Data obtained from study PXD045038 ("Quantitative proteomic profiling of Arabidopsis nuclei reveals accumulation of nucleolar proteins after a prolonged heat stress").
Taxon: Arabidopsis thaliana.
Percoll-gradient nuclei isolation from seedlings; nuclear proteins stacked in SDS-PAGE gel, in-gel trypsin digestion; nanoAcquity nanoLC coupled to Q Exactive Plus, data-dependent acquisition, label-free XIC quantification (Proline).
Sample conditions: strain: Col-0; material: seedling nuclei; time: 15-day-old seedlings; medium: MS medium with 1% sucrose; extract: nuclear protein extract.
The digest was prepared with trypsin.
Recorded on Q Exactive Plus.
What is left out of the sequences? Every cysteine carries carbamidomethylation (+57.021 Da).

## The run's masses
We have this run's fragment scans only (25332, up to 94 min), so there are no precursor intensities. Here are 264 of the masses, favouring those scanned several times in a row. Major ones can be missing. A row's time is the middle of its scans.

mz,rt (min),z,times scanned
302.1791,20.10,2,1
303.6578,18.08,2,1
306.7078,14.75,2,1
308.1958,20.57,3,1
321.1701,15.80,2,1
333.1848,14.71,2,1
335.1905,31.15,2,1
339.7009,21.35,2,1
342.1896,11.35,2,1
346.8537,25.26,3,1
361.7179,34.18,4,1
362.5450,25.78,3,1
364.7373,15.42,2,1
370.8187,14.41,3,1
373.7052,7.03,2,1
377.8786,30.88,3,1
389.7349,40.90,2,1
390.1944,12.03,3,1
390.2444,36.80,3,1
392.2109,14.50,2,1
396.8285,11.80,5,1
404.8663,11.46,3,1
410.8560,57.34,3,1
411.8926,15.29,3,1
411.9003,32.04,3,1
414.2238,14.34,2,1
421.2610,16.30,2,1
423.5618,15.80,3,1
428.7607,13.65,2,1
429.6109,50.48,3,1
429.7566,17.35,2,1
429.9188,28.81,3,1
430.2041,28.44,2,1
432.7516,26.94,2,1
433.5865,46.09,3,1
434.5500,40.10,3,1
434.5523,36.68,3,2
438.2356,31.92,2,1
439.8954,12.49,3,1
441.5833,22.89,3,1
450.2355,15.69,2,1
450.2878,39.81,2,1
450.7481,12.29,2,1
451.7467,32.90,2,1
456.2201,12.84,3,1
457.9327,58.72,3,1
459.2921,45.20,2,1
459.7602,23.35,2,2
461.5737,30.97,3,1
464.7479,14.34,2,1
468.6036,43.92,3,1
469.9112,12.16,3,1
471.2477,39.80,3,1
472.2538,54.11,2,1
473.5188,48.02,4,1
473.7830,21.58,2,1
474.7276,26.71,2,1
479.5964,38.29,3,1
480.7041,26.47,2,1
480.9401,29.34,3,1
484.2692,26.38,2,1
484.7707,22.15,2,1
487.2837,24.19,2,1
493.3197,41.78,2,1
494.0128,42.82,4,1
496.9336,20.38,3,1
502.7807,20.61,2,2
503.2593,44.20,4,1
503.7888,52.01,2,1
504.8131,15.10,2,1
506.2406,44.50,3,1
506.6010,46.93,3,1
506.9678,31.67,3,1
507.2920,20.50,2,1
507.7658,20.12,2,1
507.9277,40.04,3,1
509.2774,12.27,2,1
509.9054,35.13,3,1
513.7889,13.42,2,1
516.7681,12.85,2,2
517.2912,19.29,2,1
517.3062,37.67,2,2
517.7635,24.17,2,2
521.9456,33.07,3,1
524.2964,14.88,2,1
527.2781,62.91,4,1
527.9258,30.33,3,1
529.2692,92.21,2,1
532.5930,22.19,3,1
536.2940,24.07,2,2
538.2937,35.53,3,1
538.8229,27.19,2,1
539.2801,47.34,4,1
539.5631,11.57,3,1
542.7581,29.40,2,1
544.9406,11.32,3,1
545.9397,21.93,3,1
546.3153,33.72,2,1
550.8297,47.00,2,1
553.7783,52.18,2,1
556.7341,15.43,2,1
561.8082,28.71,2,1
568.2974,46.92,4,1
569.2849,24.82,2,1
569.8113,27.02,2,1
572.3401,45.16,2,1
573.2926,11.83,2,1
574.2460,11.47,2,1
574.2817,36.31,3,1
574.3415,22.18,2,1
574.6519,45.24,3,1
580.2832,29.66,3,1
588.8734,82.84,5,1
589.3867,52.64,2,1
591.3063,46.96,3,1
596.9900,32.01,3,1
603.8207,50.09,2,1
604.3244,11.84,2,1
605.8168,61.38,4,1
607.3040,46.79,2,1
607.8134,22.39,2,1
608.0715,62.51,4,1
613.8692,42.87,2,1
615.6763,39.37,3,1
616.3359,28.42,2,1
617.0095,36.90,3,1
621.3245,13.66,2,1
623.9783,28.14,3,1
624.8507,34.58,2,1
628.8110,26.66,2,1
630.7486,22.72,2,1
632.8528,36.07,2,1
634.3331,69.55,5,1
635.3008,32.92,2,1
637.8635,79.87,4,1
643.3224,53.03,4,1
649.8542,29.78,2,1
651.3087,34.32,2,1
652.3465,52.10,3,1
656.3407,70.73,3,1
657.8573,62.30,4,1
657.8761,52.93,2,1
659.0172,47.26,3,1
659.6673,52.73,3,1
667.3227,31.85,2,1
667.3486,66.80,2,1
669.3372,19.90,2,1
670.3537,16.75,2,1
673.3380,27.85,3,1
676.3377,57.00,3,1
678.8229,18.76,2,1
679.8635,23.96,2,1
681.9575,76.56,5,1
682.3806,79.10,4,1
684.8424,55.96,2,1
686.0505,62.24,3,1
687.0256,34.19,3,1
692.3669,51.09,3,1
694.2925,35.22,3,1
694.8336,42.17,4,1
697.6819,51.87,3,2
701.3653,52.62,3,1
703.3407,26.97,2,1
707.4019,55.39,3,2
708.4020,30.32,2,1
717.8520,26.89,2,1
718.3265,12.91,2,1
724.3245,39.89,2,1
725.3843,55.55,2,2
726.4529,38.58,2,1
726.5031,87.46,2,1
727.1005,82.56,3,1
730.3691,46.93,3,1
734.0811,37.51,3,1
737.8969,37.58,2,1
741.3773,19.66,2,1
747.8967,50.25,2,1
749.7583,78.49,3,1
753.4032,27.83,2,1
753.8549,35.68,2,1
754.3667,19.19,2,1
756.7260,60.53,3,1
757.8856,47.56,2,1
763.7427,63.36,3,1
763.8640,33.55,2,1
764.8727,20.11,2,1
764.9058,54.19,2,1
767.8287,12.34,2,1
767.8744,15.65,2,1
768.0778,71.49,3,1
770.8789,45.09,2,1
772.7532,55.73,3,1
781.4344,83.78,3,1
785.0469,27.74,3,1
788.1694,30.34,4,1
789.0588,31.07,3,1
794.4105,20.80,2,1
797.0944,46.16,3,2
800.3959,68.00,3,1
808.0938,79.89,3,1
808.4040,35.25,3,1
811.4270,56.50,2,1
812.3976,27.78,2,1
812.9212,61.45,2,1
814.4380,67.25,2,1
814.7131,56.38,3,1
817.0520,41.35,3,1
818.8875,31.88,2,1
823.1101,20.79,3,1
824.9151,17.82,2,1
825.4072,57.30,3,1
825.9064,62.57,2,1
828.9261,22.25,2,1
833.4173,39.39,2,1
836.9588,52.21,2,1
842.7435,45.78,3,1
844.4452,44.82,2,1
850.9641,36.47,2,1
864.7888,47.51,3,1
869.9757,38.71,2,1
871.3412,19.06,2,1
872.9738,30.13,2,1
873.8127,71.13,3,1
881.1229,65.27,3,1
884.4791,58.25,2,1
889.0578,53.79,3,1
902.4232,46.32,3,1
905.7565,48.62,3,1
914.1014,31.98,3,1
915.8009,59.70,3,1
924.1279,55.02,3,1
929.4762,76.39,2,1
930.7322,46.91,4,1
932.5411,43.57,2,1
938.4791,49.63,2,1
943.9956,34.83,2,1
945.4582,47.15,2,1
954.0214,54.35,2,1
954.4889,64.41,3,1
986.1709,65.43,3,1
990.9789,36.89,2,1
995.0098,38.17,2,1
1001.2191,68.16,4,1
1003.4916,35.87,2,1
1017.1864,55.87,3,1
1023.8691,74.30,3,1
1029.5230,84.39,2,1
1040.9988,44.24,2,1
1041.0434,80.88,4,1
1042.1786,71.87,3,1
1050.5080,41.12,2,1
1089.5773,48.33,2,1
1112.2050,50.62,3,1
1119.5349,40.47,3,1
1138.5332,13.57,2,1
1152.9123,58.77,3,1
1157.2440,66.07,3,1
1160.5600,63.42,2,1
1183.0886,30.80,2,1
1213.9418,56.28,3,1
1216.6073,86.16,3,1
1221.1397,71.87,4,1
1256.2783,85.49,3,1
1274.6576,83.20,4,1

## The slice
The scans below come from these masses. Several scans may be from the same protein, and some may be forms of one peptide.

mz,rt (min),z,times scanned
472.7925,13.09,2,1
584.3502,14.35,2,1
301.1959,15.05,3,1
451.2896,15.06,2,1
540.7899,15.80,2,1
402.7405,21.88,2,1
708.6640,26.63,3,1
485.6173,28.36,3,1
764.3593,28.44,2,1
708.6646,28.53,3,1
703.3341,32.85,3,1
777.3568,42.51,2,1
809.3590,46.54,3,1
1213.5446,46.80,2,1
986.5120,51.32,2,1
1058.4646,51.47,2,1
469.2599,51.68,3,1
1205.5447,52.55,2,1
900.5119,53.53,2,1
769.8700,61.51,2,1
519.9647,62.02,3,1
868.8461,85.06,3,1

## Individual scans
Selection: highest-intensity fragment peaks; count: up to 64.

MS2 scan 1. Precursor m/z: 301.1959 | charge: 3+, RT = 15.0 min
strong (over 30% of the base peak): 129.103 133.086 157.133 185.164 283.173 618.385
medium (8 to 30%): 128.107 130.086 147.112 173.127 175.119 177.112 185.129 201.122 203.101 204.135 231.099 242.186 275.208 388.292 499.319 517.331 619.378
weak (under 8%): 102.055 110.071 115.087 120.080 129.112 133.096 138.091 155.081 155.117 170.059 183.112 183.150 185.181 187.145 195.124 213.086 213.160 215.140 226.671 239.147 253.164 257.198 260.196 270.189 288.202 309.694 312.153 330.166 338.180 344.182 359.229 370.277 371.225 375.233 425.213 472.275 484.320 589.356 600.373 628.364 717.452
Proposed sequence: ALVTELKK (confidence 99%)
Protein: Chaperonin 60 subunit beta 1, chloroplastic (CPN60B1, P21240)
Assigned peaks:
- 147.112: y1 +K
- 275.208: y2 +K
- 388.292: y3 +L
- 517.331: y4 +E
- 618.385: y5 +T
- 309.694: y5(2+)
- 717.452: y6 +V
- 359.229: y6(2+)
- 185.129: b2 +AL
- 129.103: y1-H2O
- 130.086: y1-NH3
- 257.198: y2-H2O
- 499.319: y4-H2O
- 600.373: y5-H2O
- 157.133: a2
- 173.127: internal-VT-CO
- 183.112: internal-VT-H2O
- 185.164: internal-LV-CO
- 201.122: internal-VT
- 203.101: internal-TE-CO
- 213.086: internal-TE-H2O
- 213.160: internal-LV
- 231.099: internal-TE
- 242.186: internal-LK
- 312.153: internal-VTE-H2O
- 330.166: internal-VTE
- 344.182: internal-TEL
- 472.275: internal-TELK
- 102.055: E immonium

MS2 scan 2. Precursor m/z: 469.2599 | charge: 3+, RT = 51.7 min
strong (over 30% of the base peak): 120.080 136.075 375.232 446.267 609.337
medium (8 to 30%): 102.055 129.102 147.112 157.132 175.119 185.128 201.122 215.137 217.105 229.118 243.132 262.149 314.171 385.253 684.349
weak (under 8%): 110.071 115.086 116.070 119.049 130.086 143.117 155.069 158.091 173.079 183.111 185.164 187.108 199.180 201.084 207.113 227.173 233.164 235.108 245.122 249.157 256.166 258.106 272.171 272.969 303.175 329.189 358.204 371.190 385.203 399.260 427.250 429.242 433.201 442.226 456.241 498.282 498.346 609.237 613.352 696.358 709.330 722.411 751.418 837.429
Proposed sequence: LEALAADLYALSR (confidence 99%)
Protein: Pescadillo homolog (PES, Q9LYK7)
Assigned peaks:
- 175.119: y1 +R
- 262.149: y2 +S
- 375.232: y3 +L
- 446.267: y4 +A
- 609.337: y5 +Y
- 722.411: y6 +L
- 837.429: y7 +D
- 243.132: b2 +LE
- 314.171: b3 +A
- 427.250: b4 +L
- 498.282: b5 +A
- 684.349: b7 +AD
- 158.091: y1-NH3
- 245.122: y2-NH3
- 358.204: y3-NH3
- 429.242: y4-NH3
- 215.137: a2
- 399.260: a4
- 157.132: internal-AL-CO
- 183.111: internal-LS-H2O
- 185.128: internal-AL
- 201.084: internal-EA
- 201.122: internal-LS
- 207.113: internal-YA-CO
- 229.118: internal-DL
- 235.108: internal-YA
- 256.166: internal-ALA
- 258.106: internal-AAD
- 371.190: internal-LAAD
- 385.203: internal-EALA
- 102.055: E immonium
- 136.075: Y immonium

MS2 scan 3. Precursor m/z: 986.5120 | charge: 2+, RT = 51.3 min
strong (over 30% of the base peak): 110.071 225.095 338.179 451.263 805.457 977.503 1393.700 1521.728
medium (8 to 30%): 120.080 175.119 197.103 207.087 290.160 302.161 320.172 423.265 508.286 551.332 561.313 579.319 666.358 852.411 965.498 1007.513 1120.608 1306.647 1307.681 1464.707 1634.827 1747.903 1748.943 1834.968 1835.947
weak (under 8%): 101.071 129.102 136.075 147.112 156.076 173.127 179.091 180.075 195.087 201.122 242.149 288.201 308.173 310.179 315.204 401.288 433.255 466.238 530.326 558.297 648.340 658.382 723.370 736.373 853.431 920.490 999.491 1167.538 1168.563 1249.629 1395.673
Proposed sequence: HSLLGASGEISDFQEILR (confidence 99%)
Protein: Proteasome subunit beta type-4 (PBG1, Q7DLR9)
Assigned peaks:
- 175.119: y1 +R
- 288.201: y2 +L
- 401.288: y3 +I
- 530.326: y4 +E
- 658.382: y5 +Q
- 805.457: y6 +F
- 920.490: y7 +D
- 1007.513: y8 +S
- 1120.608: y9 +I
- 1249.629: y10 +E
- 1306.647: y11 +G
- 1393.700: y12 +S
- 1464.707: y13 +A
- 1521.728: y14 +G
- 1634.827: y15 +L
- 1747.903: y16 +L
- 1834.968: y17 +S
- 225.095: b2 +HS
- 338.179: b3 +L
- 451.263: b4 +L
- 508.286: b5 +G
- 579.319: b6 +A
- 666.358: b7 +S
- 723.370: b8 +G
- 852.411: b9 +E
- 965.498: b10 +I
- 1167.538: b12 +SD
- 207.087: b2-H2O
- 320.172: b3-H2O
- 433.255: b4-H2O
- 561.313: b6-H2O
- 648.340: b7-H2O
- 197.103: a2
- 310.179: a3
- 423.265: a4
- 977.503: precursor-H2O(2+)
- 173.127: internal-SL-CO
- 201.122: internal-SL
- 242.149: internal-LGA
- 101.071: Q immonium
- 110.071: H immonium
- 120.080: F immonium

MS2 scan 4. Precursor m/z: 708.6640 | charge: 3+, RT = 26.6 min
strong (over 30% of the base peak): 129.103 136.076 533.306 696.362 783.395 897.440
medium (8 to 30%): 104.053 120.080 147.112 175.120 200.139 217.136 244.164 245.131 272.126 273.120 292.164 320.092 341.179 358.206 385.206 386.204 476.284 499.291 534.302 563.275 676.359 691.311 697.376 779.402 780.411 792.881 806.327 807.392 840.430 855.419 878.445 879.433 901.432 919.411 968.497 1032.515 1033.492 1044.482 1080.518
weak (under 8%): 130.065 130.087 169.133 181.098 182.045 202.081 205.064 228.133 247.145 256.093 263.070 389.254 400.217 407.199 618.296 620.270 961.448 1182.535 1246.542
Proposed sequence: YKDGVLMASDM[Oxidation]GGSYGSTLR (confidence 99%)
Protein: Proteasome subunit beta type-4 (PBG1, Q7DLR9)
Assigned peaks:
- 175.120: y1 +R
- 389.254: y3 +TL
- 476.284: y4 +S
- 533.306: y5 +G
- 696.362: y6 +Y
- 783.395: y7 +S
- 840.430: y8 +G
- 897.440: y9 +G
- 1044.482: y10 +M[Oxidation]
- 1246.542: y12 +SD
- 292.164: b2 +YK
- 407.199: b3 +D
- 563.275: b5 +GV
- 676.359: b6 +L
- 807.392: b7 +M
- 878.445: b8 +A
- 1080.518: b10 +SD
- 879.433: y9-H2O
- 1182.535: y12-CH4SO
- 202.081: internal-GGS
- 205.064: internal-M[Oxidation]G
- 217.136: internal-LM-CO
- 245.131: internal-LM
- 263.070: internal-DM[Oxidation]
- 272.126: internal-DGV
- 320.092: internal-DM[Oxidation]G
- 385.206: internal-DGVL
- 400.217: internal-KDGV
- 104.053: M immonium
- 136.076: Y immonium

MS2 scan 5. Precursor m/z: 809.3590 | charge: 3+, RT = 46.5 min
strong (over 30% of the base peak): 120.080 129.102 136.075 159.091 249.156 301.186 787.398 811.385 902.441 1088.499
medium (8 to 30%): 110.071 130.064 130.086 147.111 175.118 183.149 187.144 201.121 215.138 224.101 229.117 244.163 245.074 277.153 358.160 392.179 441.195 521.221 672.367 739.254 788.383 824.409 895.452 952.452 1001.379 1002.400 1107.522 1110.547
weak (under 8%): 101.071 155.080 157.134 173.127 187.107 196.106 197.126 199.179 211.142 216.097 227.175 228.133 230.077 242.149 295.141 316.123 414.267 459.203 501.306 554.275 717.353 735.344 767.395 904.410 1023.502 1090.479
Proposed sequence: YLDELTLNDNM[Oxidation]WDDGNSLGPK (confidence 90%)
Protein: Proteasome subunit beta type-4 (PBG1, Q7DLR9)
Assigned peaks:
- 147.111: y1 +K
- 244.163: y2 +P
- 301.186: y3 +G
- 414.267: y4 +L
- 501.306: y5 +S
- 672.367: y7 +GN
- 787.398: y8 +D
- 1088.499: y10 +WD
- 277.153: b2 +YL
- 392.179: b3 +D
- 521.221: b4 +E
- 735.344: b6 +LT
- 129.102: y1-H2O
- 130.086: y1-NH3
- 242.149: y5-H2O(2+)
- 717.353: b6-H2O
- 249.156: a2
- 155.080: internal-GP
- 173.127: internal-SL-CO
- 187.144: internal-LT-CO
- 197.126: internal-LT-H2O
- 201.121: internal-SL
- 215.138: internal-LT
- 228.133: internal-LN
- 229.117: internal-LD
- 230.077: internal-ND
- 245.074: internal-DE
- 358.160: internal-LDE
- 459.203: internal-DELT
- 136.075: Y immonium
- 159.091: W immonium

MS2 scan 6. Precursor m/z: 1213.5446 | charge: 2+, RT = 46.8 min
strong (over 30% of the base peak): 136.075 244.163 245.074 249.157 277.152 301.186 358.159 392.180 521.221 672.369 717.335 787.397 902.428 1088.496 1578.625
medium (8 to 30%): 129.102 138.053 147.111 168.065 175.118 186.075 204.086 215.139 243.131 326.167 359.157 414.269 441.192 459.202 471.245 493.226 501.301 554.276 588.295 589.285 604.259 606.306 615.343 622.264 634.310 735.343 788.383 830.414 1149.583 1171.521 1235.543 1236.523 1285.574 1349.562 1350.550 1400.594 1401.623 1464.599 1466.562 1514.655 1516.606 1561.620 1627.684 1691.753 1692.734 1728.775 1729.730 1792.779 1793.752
Same neutral mass as scan 5, in a different charge state and at about the same time. Recurring here: that scan's y1, y2, y3, y4, y5, y7, y8 and y10.
Proposed sequence: YLDELTLNDNM[Oxidation]WDDGNSLGPK (confidence 99%)
Protein: Proteasome subunit beta type-4 (PBG1, Q7DLR9)
Assigned peaks:
- 147.111: y1 +K
- 244.163: y2 +P
- 301.186: y3 +G
- 414.269: y4 +L
- 501.301: y5 +S
- 615.343: y6 +N
- 672.369: y7 +G
- 787.397: y8 +D
- 902.428: y9 +D
- 1088.496: y10 +W
- 1235.543: y11 +M[Oxidation]
- 1349.562: y12 +N
- 1464.599: y13 +D
- 1578.625: y14 +N
- 1691.753: y15 +L
- 1792.779: y16 +T
- 277.152: b2 +YL
- 392.180: b3 +D
- 521.221: b4 +E
- 634.310: b5 +L
- 735.343: b6 +T
- 129.102: y1-H2O
- 1285.574: y12-CH4SO
- 1400.594: y13-CH4SO
- 1561.620: y14-NH3
- 1728.775: y16-CH4SO
- 717.335: b6-H2O
- 830.414: b7-H2O
- 1793.752: b15-H2O
- 249.157: a2
- 493.226: a4
- 606.306: a5
- 215.139: internal-LT
- 243.131: internal-EL
- 245.074: internal-DE
- 358.159: internal-LDE
- 471.245: internal-LDEL
- 136.075: Y immonium

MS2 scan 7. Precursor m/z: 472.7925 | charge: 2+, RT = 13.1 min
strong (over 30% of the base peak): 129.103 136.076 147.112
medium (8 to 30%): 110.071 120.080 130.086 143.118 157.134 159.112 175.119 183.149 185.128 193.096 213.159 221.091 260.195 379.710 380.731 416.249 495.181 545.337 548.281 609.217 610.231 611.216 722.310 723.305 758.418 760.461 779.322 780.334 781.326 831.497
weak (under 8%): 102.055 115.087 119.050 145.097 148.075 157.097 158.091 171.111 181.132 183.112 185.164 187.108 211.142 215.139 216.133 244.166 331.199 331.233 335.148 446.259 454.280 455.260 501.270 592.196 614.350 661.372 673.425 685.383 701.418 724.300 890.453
Proposed sequence: LASKVDAIK (confidence 99%)
Protein: Chaperonin 60 subunit beta 1, chloroplastic (CPN60B1, P21240) (or a close relative)
Assigned peaks:
- 147.112: y1 +K
- 260.195: y2 +I
- 331.233: y3 +A
- 446.259: y4 +D
- 545.337: y5 +V
- 673.425: y6 +K
- 760.461: y7 +S
- 380.731: y7(2+)
- 831.497: y8 +A
- 416.249: y8(2+)
- 185.128: b2 +LA
- 614.350: b6
- 685.383: b7 +A
- 129.103: y1-H2O
- 130.086: y1-NH3
- 157.134: a2
- 244.166: a3

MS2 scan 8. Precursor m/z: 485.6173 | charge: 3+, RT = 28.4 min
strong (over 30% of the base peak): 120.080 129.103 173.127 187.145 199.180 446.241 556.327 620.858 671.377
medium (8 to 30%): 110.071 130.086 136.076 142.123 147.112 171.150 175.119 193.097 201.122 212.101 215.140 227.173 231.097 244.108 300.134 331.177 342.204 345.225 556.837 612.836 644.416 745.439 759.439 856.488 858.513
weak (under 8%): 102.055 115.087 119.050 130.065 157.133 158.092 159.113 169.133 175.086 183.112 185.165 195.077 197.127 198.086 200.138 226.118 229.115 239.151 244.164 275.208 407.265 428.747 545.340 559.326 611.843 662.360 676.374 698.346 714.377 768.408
Proposed sequence: ITEVRPDVSLVAR (confidence 99%)
Protein: Amine oxidase [copper-containing] alpha 2, peroxisomal (CuAOalpha2, F4IAX0) (or a close relative)
Assigned peaks:
- 175.119: y1 +R
- 345.225: y3 +VA
- 545.340: y5 +SL
- 644.416: y6 +V
- 759.439: y7 +D
- 856.488: y8 +P
- 428.747: y8(2+)
- 556.327: y10(2+) +VR
- 620.858: y11(2+) +E
- 671.377: y12(2+) +T
- 215.140: b2 +IT
- 158.092: y1-NH3
- 611.843: y11-H2O(2+)
- 197.127: b2-H2O
- 187.145: a2
- 102.055: E immonium

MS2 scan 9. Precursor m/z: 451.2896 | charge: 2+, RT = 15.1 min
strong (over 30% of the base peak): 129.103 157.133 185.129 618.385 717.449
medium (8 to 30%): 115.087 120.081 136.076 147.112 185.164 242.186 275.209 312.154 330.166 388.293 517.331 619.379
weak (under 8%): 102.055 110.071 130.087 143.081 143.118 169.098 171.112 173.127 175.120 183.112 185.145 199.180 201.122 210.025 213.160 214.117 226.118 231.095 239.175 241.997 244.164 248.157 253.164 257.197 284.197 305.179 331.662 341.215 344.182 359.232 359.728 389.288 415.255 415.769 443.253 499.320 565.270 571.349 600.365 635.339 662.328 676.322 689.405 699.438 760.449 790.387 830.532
Same neutral mass as scan 1, in a different charge state and at about the same time. Recurring here: scan 1's b2, y1, y2, y3, y4, y5, y6 and y6(2+).
Proposed sequence: ALVTELKK (confidence 99%)
Protein: Chaperonin 60 subunit beta 1, chloroplastic (CPN60B1, P21240)
Assigned peaks:
- 147.112: y1 +K
- 275.209: y2 +K
- 388.293: y3 +L
- 517.331: y4 +E
- 618.385: y5 +T
- 717.449: y6 +V
- 359.232: y6(2+)
- 830.532: y7 +L
- 415.769: y7(2+)
- 185.129: b2 +AL
- 284.197: b3 +V
- 129.103: y1-H2O
- 130.087: y1-NH3
- 257.197: y2-H2O
- 499.320: y4-H2O
- 600.365: y5-H2O
- 699.438: y6-H2O
- 157.133: a2
- 173.127: internal-VT-CO
- 183.112: internal-VT-H2O
- 185.164: internal-LV-CO
- 201.122: internal-VT
- 213.160: internal-LV
- 242.186: internal-LK
- 312.154: internal-VTE-H2O
- 330.166: internal-VTE
- 344.182: internal-TEL
- 443.253: internal-LVTE
- 102.055: E immonium

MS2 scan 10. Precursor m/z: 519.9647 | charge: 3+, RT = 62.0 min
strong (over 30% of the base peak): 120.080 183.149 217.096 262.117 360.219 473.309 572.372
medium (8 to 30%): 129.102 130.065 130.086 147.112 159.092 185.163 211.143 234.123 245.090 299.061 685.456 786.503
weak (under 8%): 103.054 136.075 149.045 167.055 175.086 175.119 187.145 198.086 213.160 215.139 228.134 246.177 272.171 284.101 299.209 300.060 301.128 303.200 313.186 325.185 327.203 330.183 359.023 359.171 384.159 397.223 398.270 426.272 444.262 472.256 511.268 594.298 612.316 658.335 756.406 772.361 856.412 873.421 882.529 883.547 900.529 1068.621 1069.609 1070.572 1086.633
Proposed sequence: FNPLWNTLVLGGVK (confidence 99%)
Protein: Proteasome subunit beta type-4 (PBG1, Q7DLR9)
Assigned peaks:
- 147.112: y1 +K
- 246.177: y2 +V
- 303.200: y3 +G
- 360.219: y4 +G
- 473.309: y5 +L
- 572.372: y6 +V
- 685.456: y7 +L
- 786.503: y8 +T
- 900.529: y9 +N
- 1086.633: y10 +W
- 262.117: b2 +FN
- 359.171: b3 +P
- 472.256: b4 +L
- 658.335: b5 +W
- 772.361: b6 +N
- 873.421: b7 +T
- 129.102: y1-H2O
- 130.086: y1-NH3
- 882.529: y9-H2O
- 1068.621: y10-H2O
- 1069.609: y10-NH3
- 245.090: b2-NH3
- 856.412: b7-NH3
- 234.123: a2
- 183.149: internal-PL-CO
- 185.163: internal-LV-CO
- 187.145: internal-TL-CO
- 211.143: internal-PL
- 213.160: internal-LV
- 215.139: internal-TL
- 228.134: internal-LGG
- 301.128: internal-WN
- 325.185: internal-NPL
- 327.203: internal-VLGG
- 397.223: internal-PLW
- 120.080: F immonium
- 159.092: W immonium

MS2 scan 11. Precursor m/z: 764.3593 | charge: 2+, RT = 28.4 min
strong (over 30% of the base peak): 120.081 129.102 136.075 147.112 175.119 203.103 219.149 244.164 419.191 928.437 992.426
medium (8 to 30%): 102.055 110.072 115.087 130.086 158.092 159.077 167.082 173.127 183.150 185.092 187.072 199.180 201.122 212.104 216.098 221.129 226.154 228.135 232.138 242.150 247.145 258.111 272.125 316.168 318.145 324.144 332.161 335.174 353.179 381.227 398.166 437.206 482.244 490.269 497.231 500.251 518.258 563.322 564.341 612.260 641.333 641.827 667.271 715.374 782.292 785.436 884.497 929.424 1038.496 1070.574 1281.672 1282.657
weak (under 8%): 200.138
Proposed sequence: TTFSVPIDNGDSM[Oxidation]K (confidence 90%)
Protein: Proteasome subunit beta type-4 (PBG1, Q7DLR9)
Assigned peaks:
- 147.112: y1 +K
- 667.271: y6
- 782.292: y7 +D
- 992.426: y9 +PI
- 203.103: b2 +TT
- 437.206: b4 +FS
- 129.102: y1-H2O
- 130.086: y1-NH3
- 928.437: y9-CH4SO
- 185.092: b2-H2O
- 332.161: b3-H2O
- 419.191: b4-H2O
- 518.258: b5-H2O
- 497.231: internal-PIDNG
- 612.260: internal-PIDNGD
- 120.081: F immonium

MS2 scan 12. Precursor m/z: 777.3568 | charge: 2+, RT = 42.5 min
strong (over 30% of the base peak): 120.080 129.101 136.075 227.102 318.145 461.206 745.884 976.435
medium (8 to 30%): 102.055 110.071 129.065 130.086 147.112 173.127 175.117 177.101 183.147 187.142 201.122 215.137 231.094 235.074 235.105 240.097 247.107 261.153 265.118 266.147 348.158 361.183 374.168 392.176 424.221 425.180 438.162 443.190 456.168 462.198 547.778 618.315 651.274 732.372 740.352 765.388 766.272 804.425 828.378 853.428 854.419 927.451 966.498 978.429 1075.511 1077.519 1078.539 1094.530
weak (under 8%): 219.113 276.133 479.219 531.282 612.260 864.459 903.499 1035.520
Proposed sequence: [Acetyl]-TTFSVPIDNGDSMK (confidence 90%)
Protein: Proteasome subunit beta type-4 (PBG1, Q7DLR9)
Assigned peaks:
- 147.112: y1 +K
- 651.274: y6
- 976.435: y9 +PID
- 1075.511: y10 +V
- 392.176: b3 +[Acetyl]-TTF
- 479.219: b4 +S
- 129.101: y1-H2O
- 130.086: y1-NH3
- 348.158: y3-NH3
- 462.198: y4-H2O
- 227.102: b2-H2O
- 374.168: b3-H2O
- 461.206: b4-H2O
- 612.260: internal-PIDNGD
- 120.080: F immonium

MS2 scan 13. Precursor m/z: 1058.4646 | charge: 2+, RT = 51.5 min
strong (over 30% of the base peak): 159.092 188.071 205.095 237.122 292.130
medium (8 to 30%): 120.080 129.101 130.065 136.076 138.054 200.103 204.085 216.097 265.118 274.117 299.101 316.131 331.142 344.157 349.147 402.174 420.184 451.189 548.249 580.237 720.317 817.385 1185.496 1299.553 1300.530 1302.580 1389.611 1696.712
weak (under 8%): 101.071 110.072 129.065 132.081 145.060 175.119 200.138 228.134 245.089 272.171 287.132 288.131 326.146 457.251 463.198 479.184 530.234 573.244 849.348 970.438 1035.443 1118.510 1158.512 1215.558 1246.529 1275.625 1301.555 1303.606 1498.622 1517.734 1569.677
Proposed sequence: TYWEFSSFHNPTAGAAGSW (confidence 99%)
Protein: Proteasome subunit beta type-4 (PBG1, Q7DLR9)
Assigned peaks:
- 205.095: y1 +W
- 292.130: y2 +S
- 349.147: y3 +G
- 420.184: y4 +A
- 548.249: y6 +GA
- 720.317: y8 +TA
- 817.385: y9 +P
- 1215.558: y12 +FHN
- 1302.580: y13 +S
- 1389.611: y14 +S
- 265.118: b2 +TY
- 451.189: b3 +W
- 580.237: b4 +E
- 1185.496: b9
- 1299.553: b10 +N
- 1696.712: b15
- 274.117: y2-H2O
- 331.142: y3-H2O
- 402.174: y4-H2O
- 530.234: y6-H2O
- 237.122: a2
- 101.071: internal-AG-CO
- 129.065: internal-AG
- 145.060: internal-GS
- 200.103: internal-AGA
- 216.097: internal-AGS
- 287.132: internal-AAGS
- 463.198: internal-WEF
- 110.072: H immonium
- 120.080: F immonium
- 136.076: Y immonium
- 159.092: W immonium

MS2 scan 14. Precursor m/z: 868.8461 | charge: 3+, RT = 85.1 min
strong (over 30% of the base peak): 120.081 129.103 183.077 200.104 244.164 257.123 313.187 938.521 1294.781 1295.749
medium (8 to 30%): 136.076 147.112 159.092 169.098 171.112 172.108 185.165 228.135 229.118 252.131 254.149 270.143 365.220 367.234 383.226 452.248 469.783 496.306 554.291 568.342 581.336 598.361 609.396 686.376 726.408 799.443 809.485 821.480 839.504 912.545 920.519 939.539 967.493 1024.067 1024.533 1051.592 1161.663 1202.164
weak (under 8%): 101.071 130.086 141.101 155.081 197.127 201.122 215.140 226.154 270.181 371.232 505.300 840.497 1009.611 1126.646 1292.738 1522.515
Proposed sequence: QALVGVGTLVATSIPATLLLAEEIPK (confidence 90%)
Protein: Photosynthetic NDH subunit of lumenal location 1, chloroplastic (PNSL1, O80634)
Assigned peaks:
- 147.112: y1 +K
- 244.164: y2 +P
- 686.376: y6
- 799.443: y7 +L
- 912.545: y8 +L
- 1294.781: y12
- 200.104: b2 +QA
- 313.187: b3 +L
- 568.342: b6 +VGV
- 726.408: b8 +GT
- 839.504: b9 +L
- 1009.611: b11 +VA
- 129.103: y1-H2O
- 130.086: y1-NH3
- 226.154: y2-H2O
- 183.077: b2-NH3
- 452.248: b5-NH3
- 821.480: b9-H2O
- 1292.738: b14-H2O
- 101.071: a1
- 172.108: a2
- 141.101: internal-PA-CO
- 169.098: internal-PA
- 171.112: internal-VA
- 197.127: internal-TL-H2O
- 201.122: internal-SI
- 215.140: internal-TL
- 270.143: internal-PAT
- 270.181: internal-LVG
- 371.232: internal-VGTL
- 609.396: internal-PATLLL

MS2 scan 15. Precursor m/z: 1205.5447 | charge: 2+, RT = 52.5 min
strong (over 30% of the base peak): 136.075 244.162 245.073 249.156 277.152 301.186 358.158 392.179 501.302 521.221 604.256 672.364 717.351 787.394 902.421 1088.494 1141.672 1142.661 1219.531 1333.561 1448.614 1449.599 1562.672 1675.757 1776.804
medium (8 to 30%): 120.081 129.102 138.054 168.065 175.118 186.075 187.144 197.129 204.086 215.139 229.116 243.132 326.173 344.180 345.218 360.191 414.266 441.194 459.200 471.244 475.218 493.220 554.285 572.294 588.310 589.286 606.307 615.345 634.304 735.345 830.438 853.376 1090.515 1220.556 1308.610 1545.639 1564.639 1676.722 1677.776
Compared with scan 5, the neutral mass is about 15.98 Da lighter. The peaks in common include that scan's b6, y2, y3, y4, y5, y7, y8 and y10.
Proposed sequence: YLDELTLNDNMWDDGNSLGPK (confidence 99%)
Protein: Proteasome subunit beta type-4 (PBG1, Q7DLR9)
Assigned peaks:
- 244.162: y2 +PK
- 301.186: y3 +G
- 414.266: y4 +L
- 501.302: y5 +S
- 615.345: y6 +N
- 672.364: y7 +G
- 787.394: y8 +D
- 902.421: y9 +D
- 1088.494: y10 +W
- 1219.531: y11 +M
- 1333.561: y12 +N
- 1448.614: y13 +D
- 1562.672: y14 +N
- 1675.757: y15 +L
- 1776.804: y16 +T
- 277.152: b2 +YL
- 392.179: b3 +D
- 521.221: b4 +E
- 634.304: b5 +L
- 735.345: b6 +T
- 129.102: y1-H2O
- 1545.639: y14-NH3
- 717.351: b6-H2O
- 830.438: b7-H2O
- 249.156: a2
- 606.307: a5
- 187.144: internal-LT-CO
- 197.129: internal-LT-H2O
- 215.139: internal-LT
- 229.116: internal-LD
- 243.132: internal-EL
- 245.073: internal-DE
- 344.180: internal-ELT
- 358.158: internal-LDE
- 471.244: internal-LDEL
- 136.075: Y immonium

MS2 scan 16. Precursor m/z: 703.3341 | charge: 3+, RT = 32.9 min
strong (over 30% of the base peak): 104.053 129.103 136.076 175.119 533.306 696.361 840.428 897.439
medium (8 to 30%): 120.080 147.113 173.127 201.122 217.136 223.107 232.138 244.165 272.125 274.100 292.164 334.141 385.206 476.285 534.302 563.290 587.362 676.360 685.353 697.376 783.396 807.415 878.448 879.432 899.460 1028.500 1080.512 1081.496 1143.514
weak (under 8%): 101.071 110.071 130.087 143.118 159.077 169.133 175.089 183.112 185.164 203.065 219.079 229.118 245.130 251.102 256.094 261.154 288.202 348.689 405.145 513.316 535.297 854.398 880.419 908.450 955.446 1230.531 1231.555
Against scan 4, the neutral mass is about 15.99 Da lighter. Shared peaks include scan 4's b10, y1, y4, y5, y6, y7, y8 and y9. Shifted by that mass: scan 4's y10 to 1028.500, y12 to 1230.531.
Proposed sequence: YKDGVLMASDMGGSYGSTLR (confidence 99%)
Protein: Proteasome subunit beta type-4 (PBG1, Q7DLR9)
Assigned peaks:
- 175.119: y1 +R
- 288.202: y2 +L
- 476.285: y4 +ST
- 533.306: y5 +G
- 696.361: y6 +Y
- 348.689: y6(2+)
- 783.396: y7 +S
- 840.428: y8 +G
- 897.439: y9 +G
- 1028.500: y10 +M
- 1143.514: y11 +D
- 1230.531: y12 +S
- 292.164: b2 +YK
- 563.290: b5 +DGV
- 676.360: b6 +L
- 807.415: b7 +M
- 878.448: b8 +A
- 1080.512: b10 +SD
- 879.432: y9-H2O
- 880.419: y9-NH3
- 159.077: internal-AS
- 203.065: internal-SD
- 217.136: internal-LM-CO
- 223.107: internal-SY-CO
- 245.130: internal-LM
- 251.102: internal-SY
- 272.125: internal-DGV
- 405.145: internal-MASD
- 104.053: M immonium
- 136.076: Y immonium

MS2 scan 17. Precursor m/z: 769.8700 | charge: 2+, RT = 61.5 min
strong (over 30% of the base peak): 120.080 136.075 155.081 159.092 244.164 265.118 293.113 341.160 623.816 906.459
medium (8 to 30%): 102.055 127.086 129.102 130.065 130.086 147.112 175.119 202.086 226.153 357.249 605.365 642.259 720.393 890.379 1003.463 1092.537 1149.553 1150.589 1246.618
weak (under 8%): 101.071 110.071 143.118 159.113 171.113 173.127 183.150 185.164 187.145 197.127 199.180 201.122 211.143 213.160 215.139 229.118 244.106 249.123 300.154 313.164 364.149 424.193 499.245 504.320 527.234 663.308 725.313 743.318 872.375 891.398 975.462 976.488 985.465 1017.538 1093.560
Proposed sequence: YEPGWWDTFLPK (confidence 99%)
Protein: Protein YCF54, chloroplastic (YCF54, Q9LVM3)
Assigned peaks:
- 147.112: y1 +K
- 244.164: y2 +P
- 357.249: y3 +L
- 504.320: y4 +F
- 605.365: y5 +T
- 720.393: y6 +D
- 906.459: y7 +W
- 1092.537: y8 +W
- 1149.553: y9 +G
- 1246.618: y10 +P
- 623.816: y10(2+)
- 293.113: b2 +YE
- 129.102: y1-H2O
- 130.086: y1-NH3
- 226.153: y2-H2O
- 265.118: a2
- 127.086: internal-PG-CO
- 155.081: internal-PG
- 183.150: internal-LP-CO
- 211.143: internal-LP
- 244.106: internal-GW
- 249.123: internal-TF
- 341.160: internal-PGW
- 364.149: internal-DTF
- 102.055: E immonium
- 120.080: F immonium
- 136.075: Y immonium
- 159.092: W immonium

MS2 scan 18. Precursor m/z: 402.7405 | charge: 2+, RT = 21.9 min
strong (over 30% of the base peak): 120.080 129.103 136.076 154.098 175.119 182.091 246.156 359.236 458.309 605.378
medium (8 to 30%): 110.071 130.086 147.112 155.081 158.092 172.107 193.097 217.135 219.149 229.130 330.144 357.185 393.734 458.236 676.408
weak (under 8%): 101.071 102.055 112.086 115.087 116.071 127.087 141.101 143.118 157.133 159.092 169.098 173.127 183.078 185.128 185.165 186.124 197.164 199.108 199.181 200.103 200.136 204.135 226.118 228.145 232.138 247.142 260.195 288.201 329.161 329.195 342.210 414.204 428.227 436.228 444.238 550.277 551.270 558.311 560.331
Proposed sequence: QAFVIAR (confidence 99%)
Protein: Amine oxidase [copper-containing] alpha 2, peroxisomal (CuAOalpha2, F4IAX0) (or a close relative)
Assigned peaks:
- 175.119: y1 +R
- 246.156: y2 +A
- 359.236: y3 +I
- 458.309: y4 +V
- 605.378: y5 +F
- 676.408: y6 +A
- 200.103: b2 +QA
- 158.092: y1-NH3
- 228.145: y2-H2O
- 229.130: y2-NH3
- 342.210: y3-NH3
- 182.091: b2-H2O
- 183.078: b2-NH3
- 329.161: b3-H2O
- 330.144: b3-NH3
- 428.227: b4-H2O
- 101.071: a1
- 172.107: a2
- 393.734: precursor-H2O(2+)
- 157.133: internal-IA-CO
- 185.128: internal-IA
- 219.149: internal-FV-CO
- 247.142: internal-FV
- 112.086: R-NH3 immonium
- 120.080: F immonium

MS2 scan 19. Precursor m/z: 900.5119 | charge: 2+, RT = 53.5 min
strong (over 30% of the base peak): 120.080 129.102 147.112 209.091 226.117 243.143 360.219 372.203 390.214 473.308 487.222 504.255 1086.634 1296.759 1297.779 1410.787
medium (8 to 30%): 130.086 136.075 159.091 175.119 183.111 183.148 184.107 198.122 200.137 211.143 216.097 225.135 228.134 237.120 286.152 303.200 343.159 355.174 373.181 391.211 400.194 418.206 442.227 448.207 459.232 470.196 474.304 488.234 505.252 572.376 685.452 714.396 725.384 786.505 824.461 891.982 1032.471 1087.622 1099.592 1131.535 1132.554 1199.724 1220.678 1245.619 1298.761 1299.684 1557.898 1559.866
Compared with scan 10, this peptide measures about 242.14 Da heavier. Recurring here: that scan's y1, y3, y4, y5, y6, y7, y8 and y10. Moved by the same mass: that scan's b2 to 504.255 (b4 here), b4 to 714.396 (b6 here).
Proposed sequence: NKFNPLWNTLVLGGVK (confidence 99%)
Protein: Proteasome subunit beta type-4 (PBG1, Q7DLR9)
Assigned peaks:
- 147.112: y1 +K
- 303.200: y3 +GV
- 360.219: y4 +G
- 473.308: y5 +L
- 572.376: y6 +V
- 685.452: y7 +L
- 786.505: y8 +T
- 1086.634: y10 +WN
- 1199.724: y11 +L
- 1296.759: y12 +P
- 1410.787: y13 +N
- 1557.898: y14 +F
- 243.143: b2 +NK
- 390.214: b3 +F
- 504.255: b4 +N
- 714.396: b6 +PL
- 129.102: y1-H2O
- 130.086: y1-NH3
- 225.135: b2-H2O
- 226.117: b2-NH3
- 372.203: b3-H2O
- 373.181: b3-NH3
- 487.222: b4-NH3
- 891.982: precursor-NH3(2+)
- 183.148: internal-PL-CO
- 211.143: internal-PL
- 216.097: internal-NT
- 228.134: internal-LGG
- 120.080: F immonium
- 159.091: W immonium

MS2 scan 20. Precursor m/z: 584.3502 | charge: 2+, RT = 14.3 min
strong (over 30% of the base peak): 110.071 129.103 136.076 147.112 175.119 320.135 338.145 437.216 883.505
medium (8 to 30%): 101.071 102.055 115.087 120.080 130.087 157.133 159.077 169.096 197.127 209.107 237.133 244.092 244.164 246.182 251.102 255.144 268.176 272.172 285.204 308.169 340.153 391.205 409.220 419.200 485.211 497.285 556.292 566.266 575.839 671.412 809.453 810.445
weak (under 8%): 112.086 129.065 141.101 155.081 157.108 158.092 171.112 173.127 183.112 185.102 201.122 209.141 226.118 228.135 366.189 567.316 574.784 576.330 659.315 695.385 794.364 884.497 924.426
Proposed sequence: KRPDNLVLGR (confidence 90%)
Protein: Ribosome production factor 2 homolog (At3g23620, Q9LUG5)
Assigned peaks:
- 175.119: y1 +R
- 883.505: y8
- 285.204: b2 +KR
- 497.285: b4 +PD
- 157.108: y1-H2O
- 158.092: y1-NH3
- 268.176: b2-NH3
- 575.839: precursor-NH3(2+)
- 112.086: R-NH3 immonium

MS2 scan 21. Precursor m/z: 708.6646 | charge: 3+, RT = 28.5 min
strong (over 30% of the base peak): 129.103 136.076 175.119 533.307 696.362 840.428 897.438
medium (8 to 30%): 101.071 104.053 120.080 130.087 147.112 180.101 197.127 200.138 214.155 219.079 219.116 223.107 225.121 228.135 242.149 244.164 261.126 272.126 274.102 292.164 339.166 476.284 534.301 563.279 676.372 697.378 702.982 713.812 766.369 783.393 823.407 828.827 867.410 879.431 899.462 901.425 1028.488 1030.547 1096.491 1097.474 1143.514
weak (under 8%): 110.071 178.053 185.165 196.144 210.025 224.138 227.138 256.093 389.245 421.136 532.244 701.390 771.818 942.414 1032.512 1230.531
Same precursor as scan 4, but 2 min later. A modification may sit on another residue here, which would move the fragments between the two sites. The peaks in common include that scan's y1, y3, y4, y5, y6, y7, y8 and y9.
Proposed sequence: YKDGVLM[Oxidation]ASDMGGSYGSTLR (confidence 98%)
Protein: Proteasome subunit beta type-4 (PBG1, Q7DLR9)
Assigned peaks:
- 175.119: y1 +R
- 389.245: y3 +TL
- 476.284: y4 +S
- 533.307: y5 +G
- 696.362: y6 +Y
- 783.393: y7 +S
- 840.428: y8 +G
- 897.438: y9 +G
- 1028.488: y10 +M
- 1143.514: y11 +D
- 1230.531: y12 +S
- 292.164: b2 +YK
- 563.279: b5 +DGV
- 676.372: b6 +L
- 823.407: b7 +M[Oxidation]
- 1096.491: b10 +ASD
- 766.369: y7-NH3
- 879.431: y9-H2O
- 702.982: precursor-NH3(3+)
- 219.079: internal-M[Oxidation]A
- 256.093: internal-ASD-H2O
- 261.126: internal-LM[Oxidation]
- 272.126: internal-DGV
- 274.102: internal-ASD
- 421.136: internal-M[Oxidation]ASD
- 104.053: M immonium
- 136.076: Y immonium

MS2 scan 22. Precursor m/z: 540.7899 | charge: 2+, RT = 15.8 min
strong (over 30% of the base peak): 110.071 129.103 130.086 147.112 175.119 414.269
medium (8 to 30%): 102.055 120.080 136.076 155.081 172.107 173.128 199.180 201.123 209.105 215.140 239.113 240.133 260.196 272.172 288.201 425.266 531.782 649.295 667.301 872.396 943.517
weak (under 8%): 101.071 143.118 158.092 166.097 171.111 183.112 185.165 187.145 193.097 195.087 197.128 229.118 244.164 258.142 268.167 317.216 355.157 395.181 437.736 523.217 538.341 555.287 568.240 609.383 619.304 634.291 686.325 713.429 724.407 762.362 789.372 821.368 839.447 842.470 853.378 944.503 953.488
Proposed sequence: HTEAEVPGLK (confidence 99%)
Protein: Amine oxidase [copper-containing] alpha 2, peroxisomal (CuAOalpha2, F4IAX0)
Assigned peaks:
- 147.112: y1 +K
- 260.196: y2 +L
- 317.216: y3 +G
- 414.269: y4 +P
- 713.429: y7 +AEV
- 842.470: y8 +E
- 943.517: y9 +T
- 239.113: b2 +HT
- 568.240: b5 +EAE
- 667.301: b6 +V
- 821.368: b8 +PG
- 129.103: y1-H2O
- 130.086: y1-NH3
- 649.295: b6-H2O
- 531.782: precursor-H2O(2+)
- 268.167: internal-PGL
- 102.055: E immonium
- 110.071: H immonium

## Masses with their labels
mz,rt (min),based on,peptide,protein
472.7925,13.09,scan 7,LASKVDAIK,CPN60B1 (or a close relative)
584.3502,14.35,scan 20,KRPDNLVLGR,At3g23620
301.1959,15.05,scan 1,ALVTELKK,CPN60B1
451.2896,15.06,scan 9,ALVTELKK,CPN60B1
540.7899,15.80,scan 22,HTEAEVPGLK,CuAOalpha2
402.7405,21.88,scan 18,QAFVIAR,CuAOalpha2 (or a close relative)
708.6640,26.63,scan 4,YKDGVLMASDM[Oxidation]GGSYGSTLR,PBG1
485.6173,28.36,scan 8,ITEVRPDVSLVAR,CuAOalpha2 (or a close relative)
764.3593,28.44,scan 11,TTFSVPIDNGDSM[Oxidation]K,PBG1
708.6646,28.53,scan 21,YKDGVLM[Oxidation]ASDMGGSYGSTLR,PBG1
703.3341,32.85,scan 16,YKDGVLMASDMGGSYGSTLR,PBG1
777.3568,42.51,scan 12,[Acetyl]-TTFSVPIDNGDSMK,PBG1
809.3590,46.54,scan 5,YLDELTLNDNM[Oxidation]WDDGNSLGPK,PBG1
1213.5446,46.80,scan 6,YLDELTLNDNM[Oxidation]WDDGNSLGPK,PBG1
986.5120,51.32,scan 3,HSLLGASGEISDFQEILR,PBG1
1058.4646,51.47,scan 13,TYWEFSSFHNPTAGAAGSW,PBG1
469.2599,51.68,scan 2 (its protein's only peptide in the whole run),LEALAADLYALSR,PES (rests on one peptide)
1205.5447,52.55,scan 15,YLDELTLNDNMWDDGNSLGPK,PBG1
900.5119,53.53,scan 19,NKFNPLWNTLVLGGVK,PBG1
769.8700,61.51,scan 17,YEPGWWDTFLPK,YCF54
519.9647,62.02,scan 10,FNPLWNTLVLGGVK,PBG1
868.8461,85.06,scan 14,QALVGVGTLVATSIPATLLLAEEIPK,PNSL1

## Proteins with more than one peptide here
- Scans 1, 7 and 9: 2 peptides of Chaperonin 60 subunit beta 1, chloroplastic (CPN60B1, P21240). These scans cover residues 181-188 and 476-484 of its 600 residues. 1 of the peptides could also come from a close relative.
- Scans 3, 4, 5, 6, 10, 11, 12, 13, 15, 16, 19 and 21: 7 peptides of Proteasome subunit beta type-4 (PBG1, Q7DLR9). These scans cover residues 2-15, 39-58, 71-109, 124-139 and 228-246 of its 246 residues.
- Scans 8, 18 and 22: 3 peptides of Amine oxidase [copper-containing] alpha 2, peroxisomal (CuAOalpha2, F4IAX0). These scans cover residues 88-94 and 380-402 of its 677 residues. 2 of the peptides could also come from a close relative.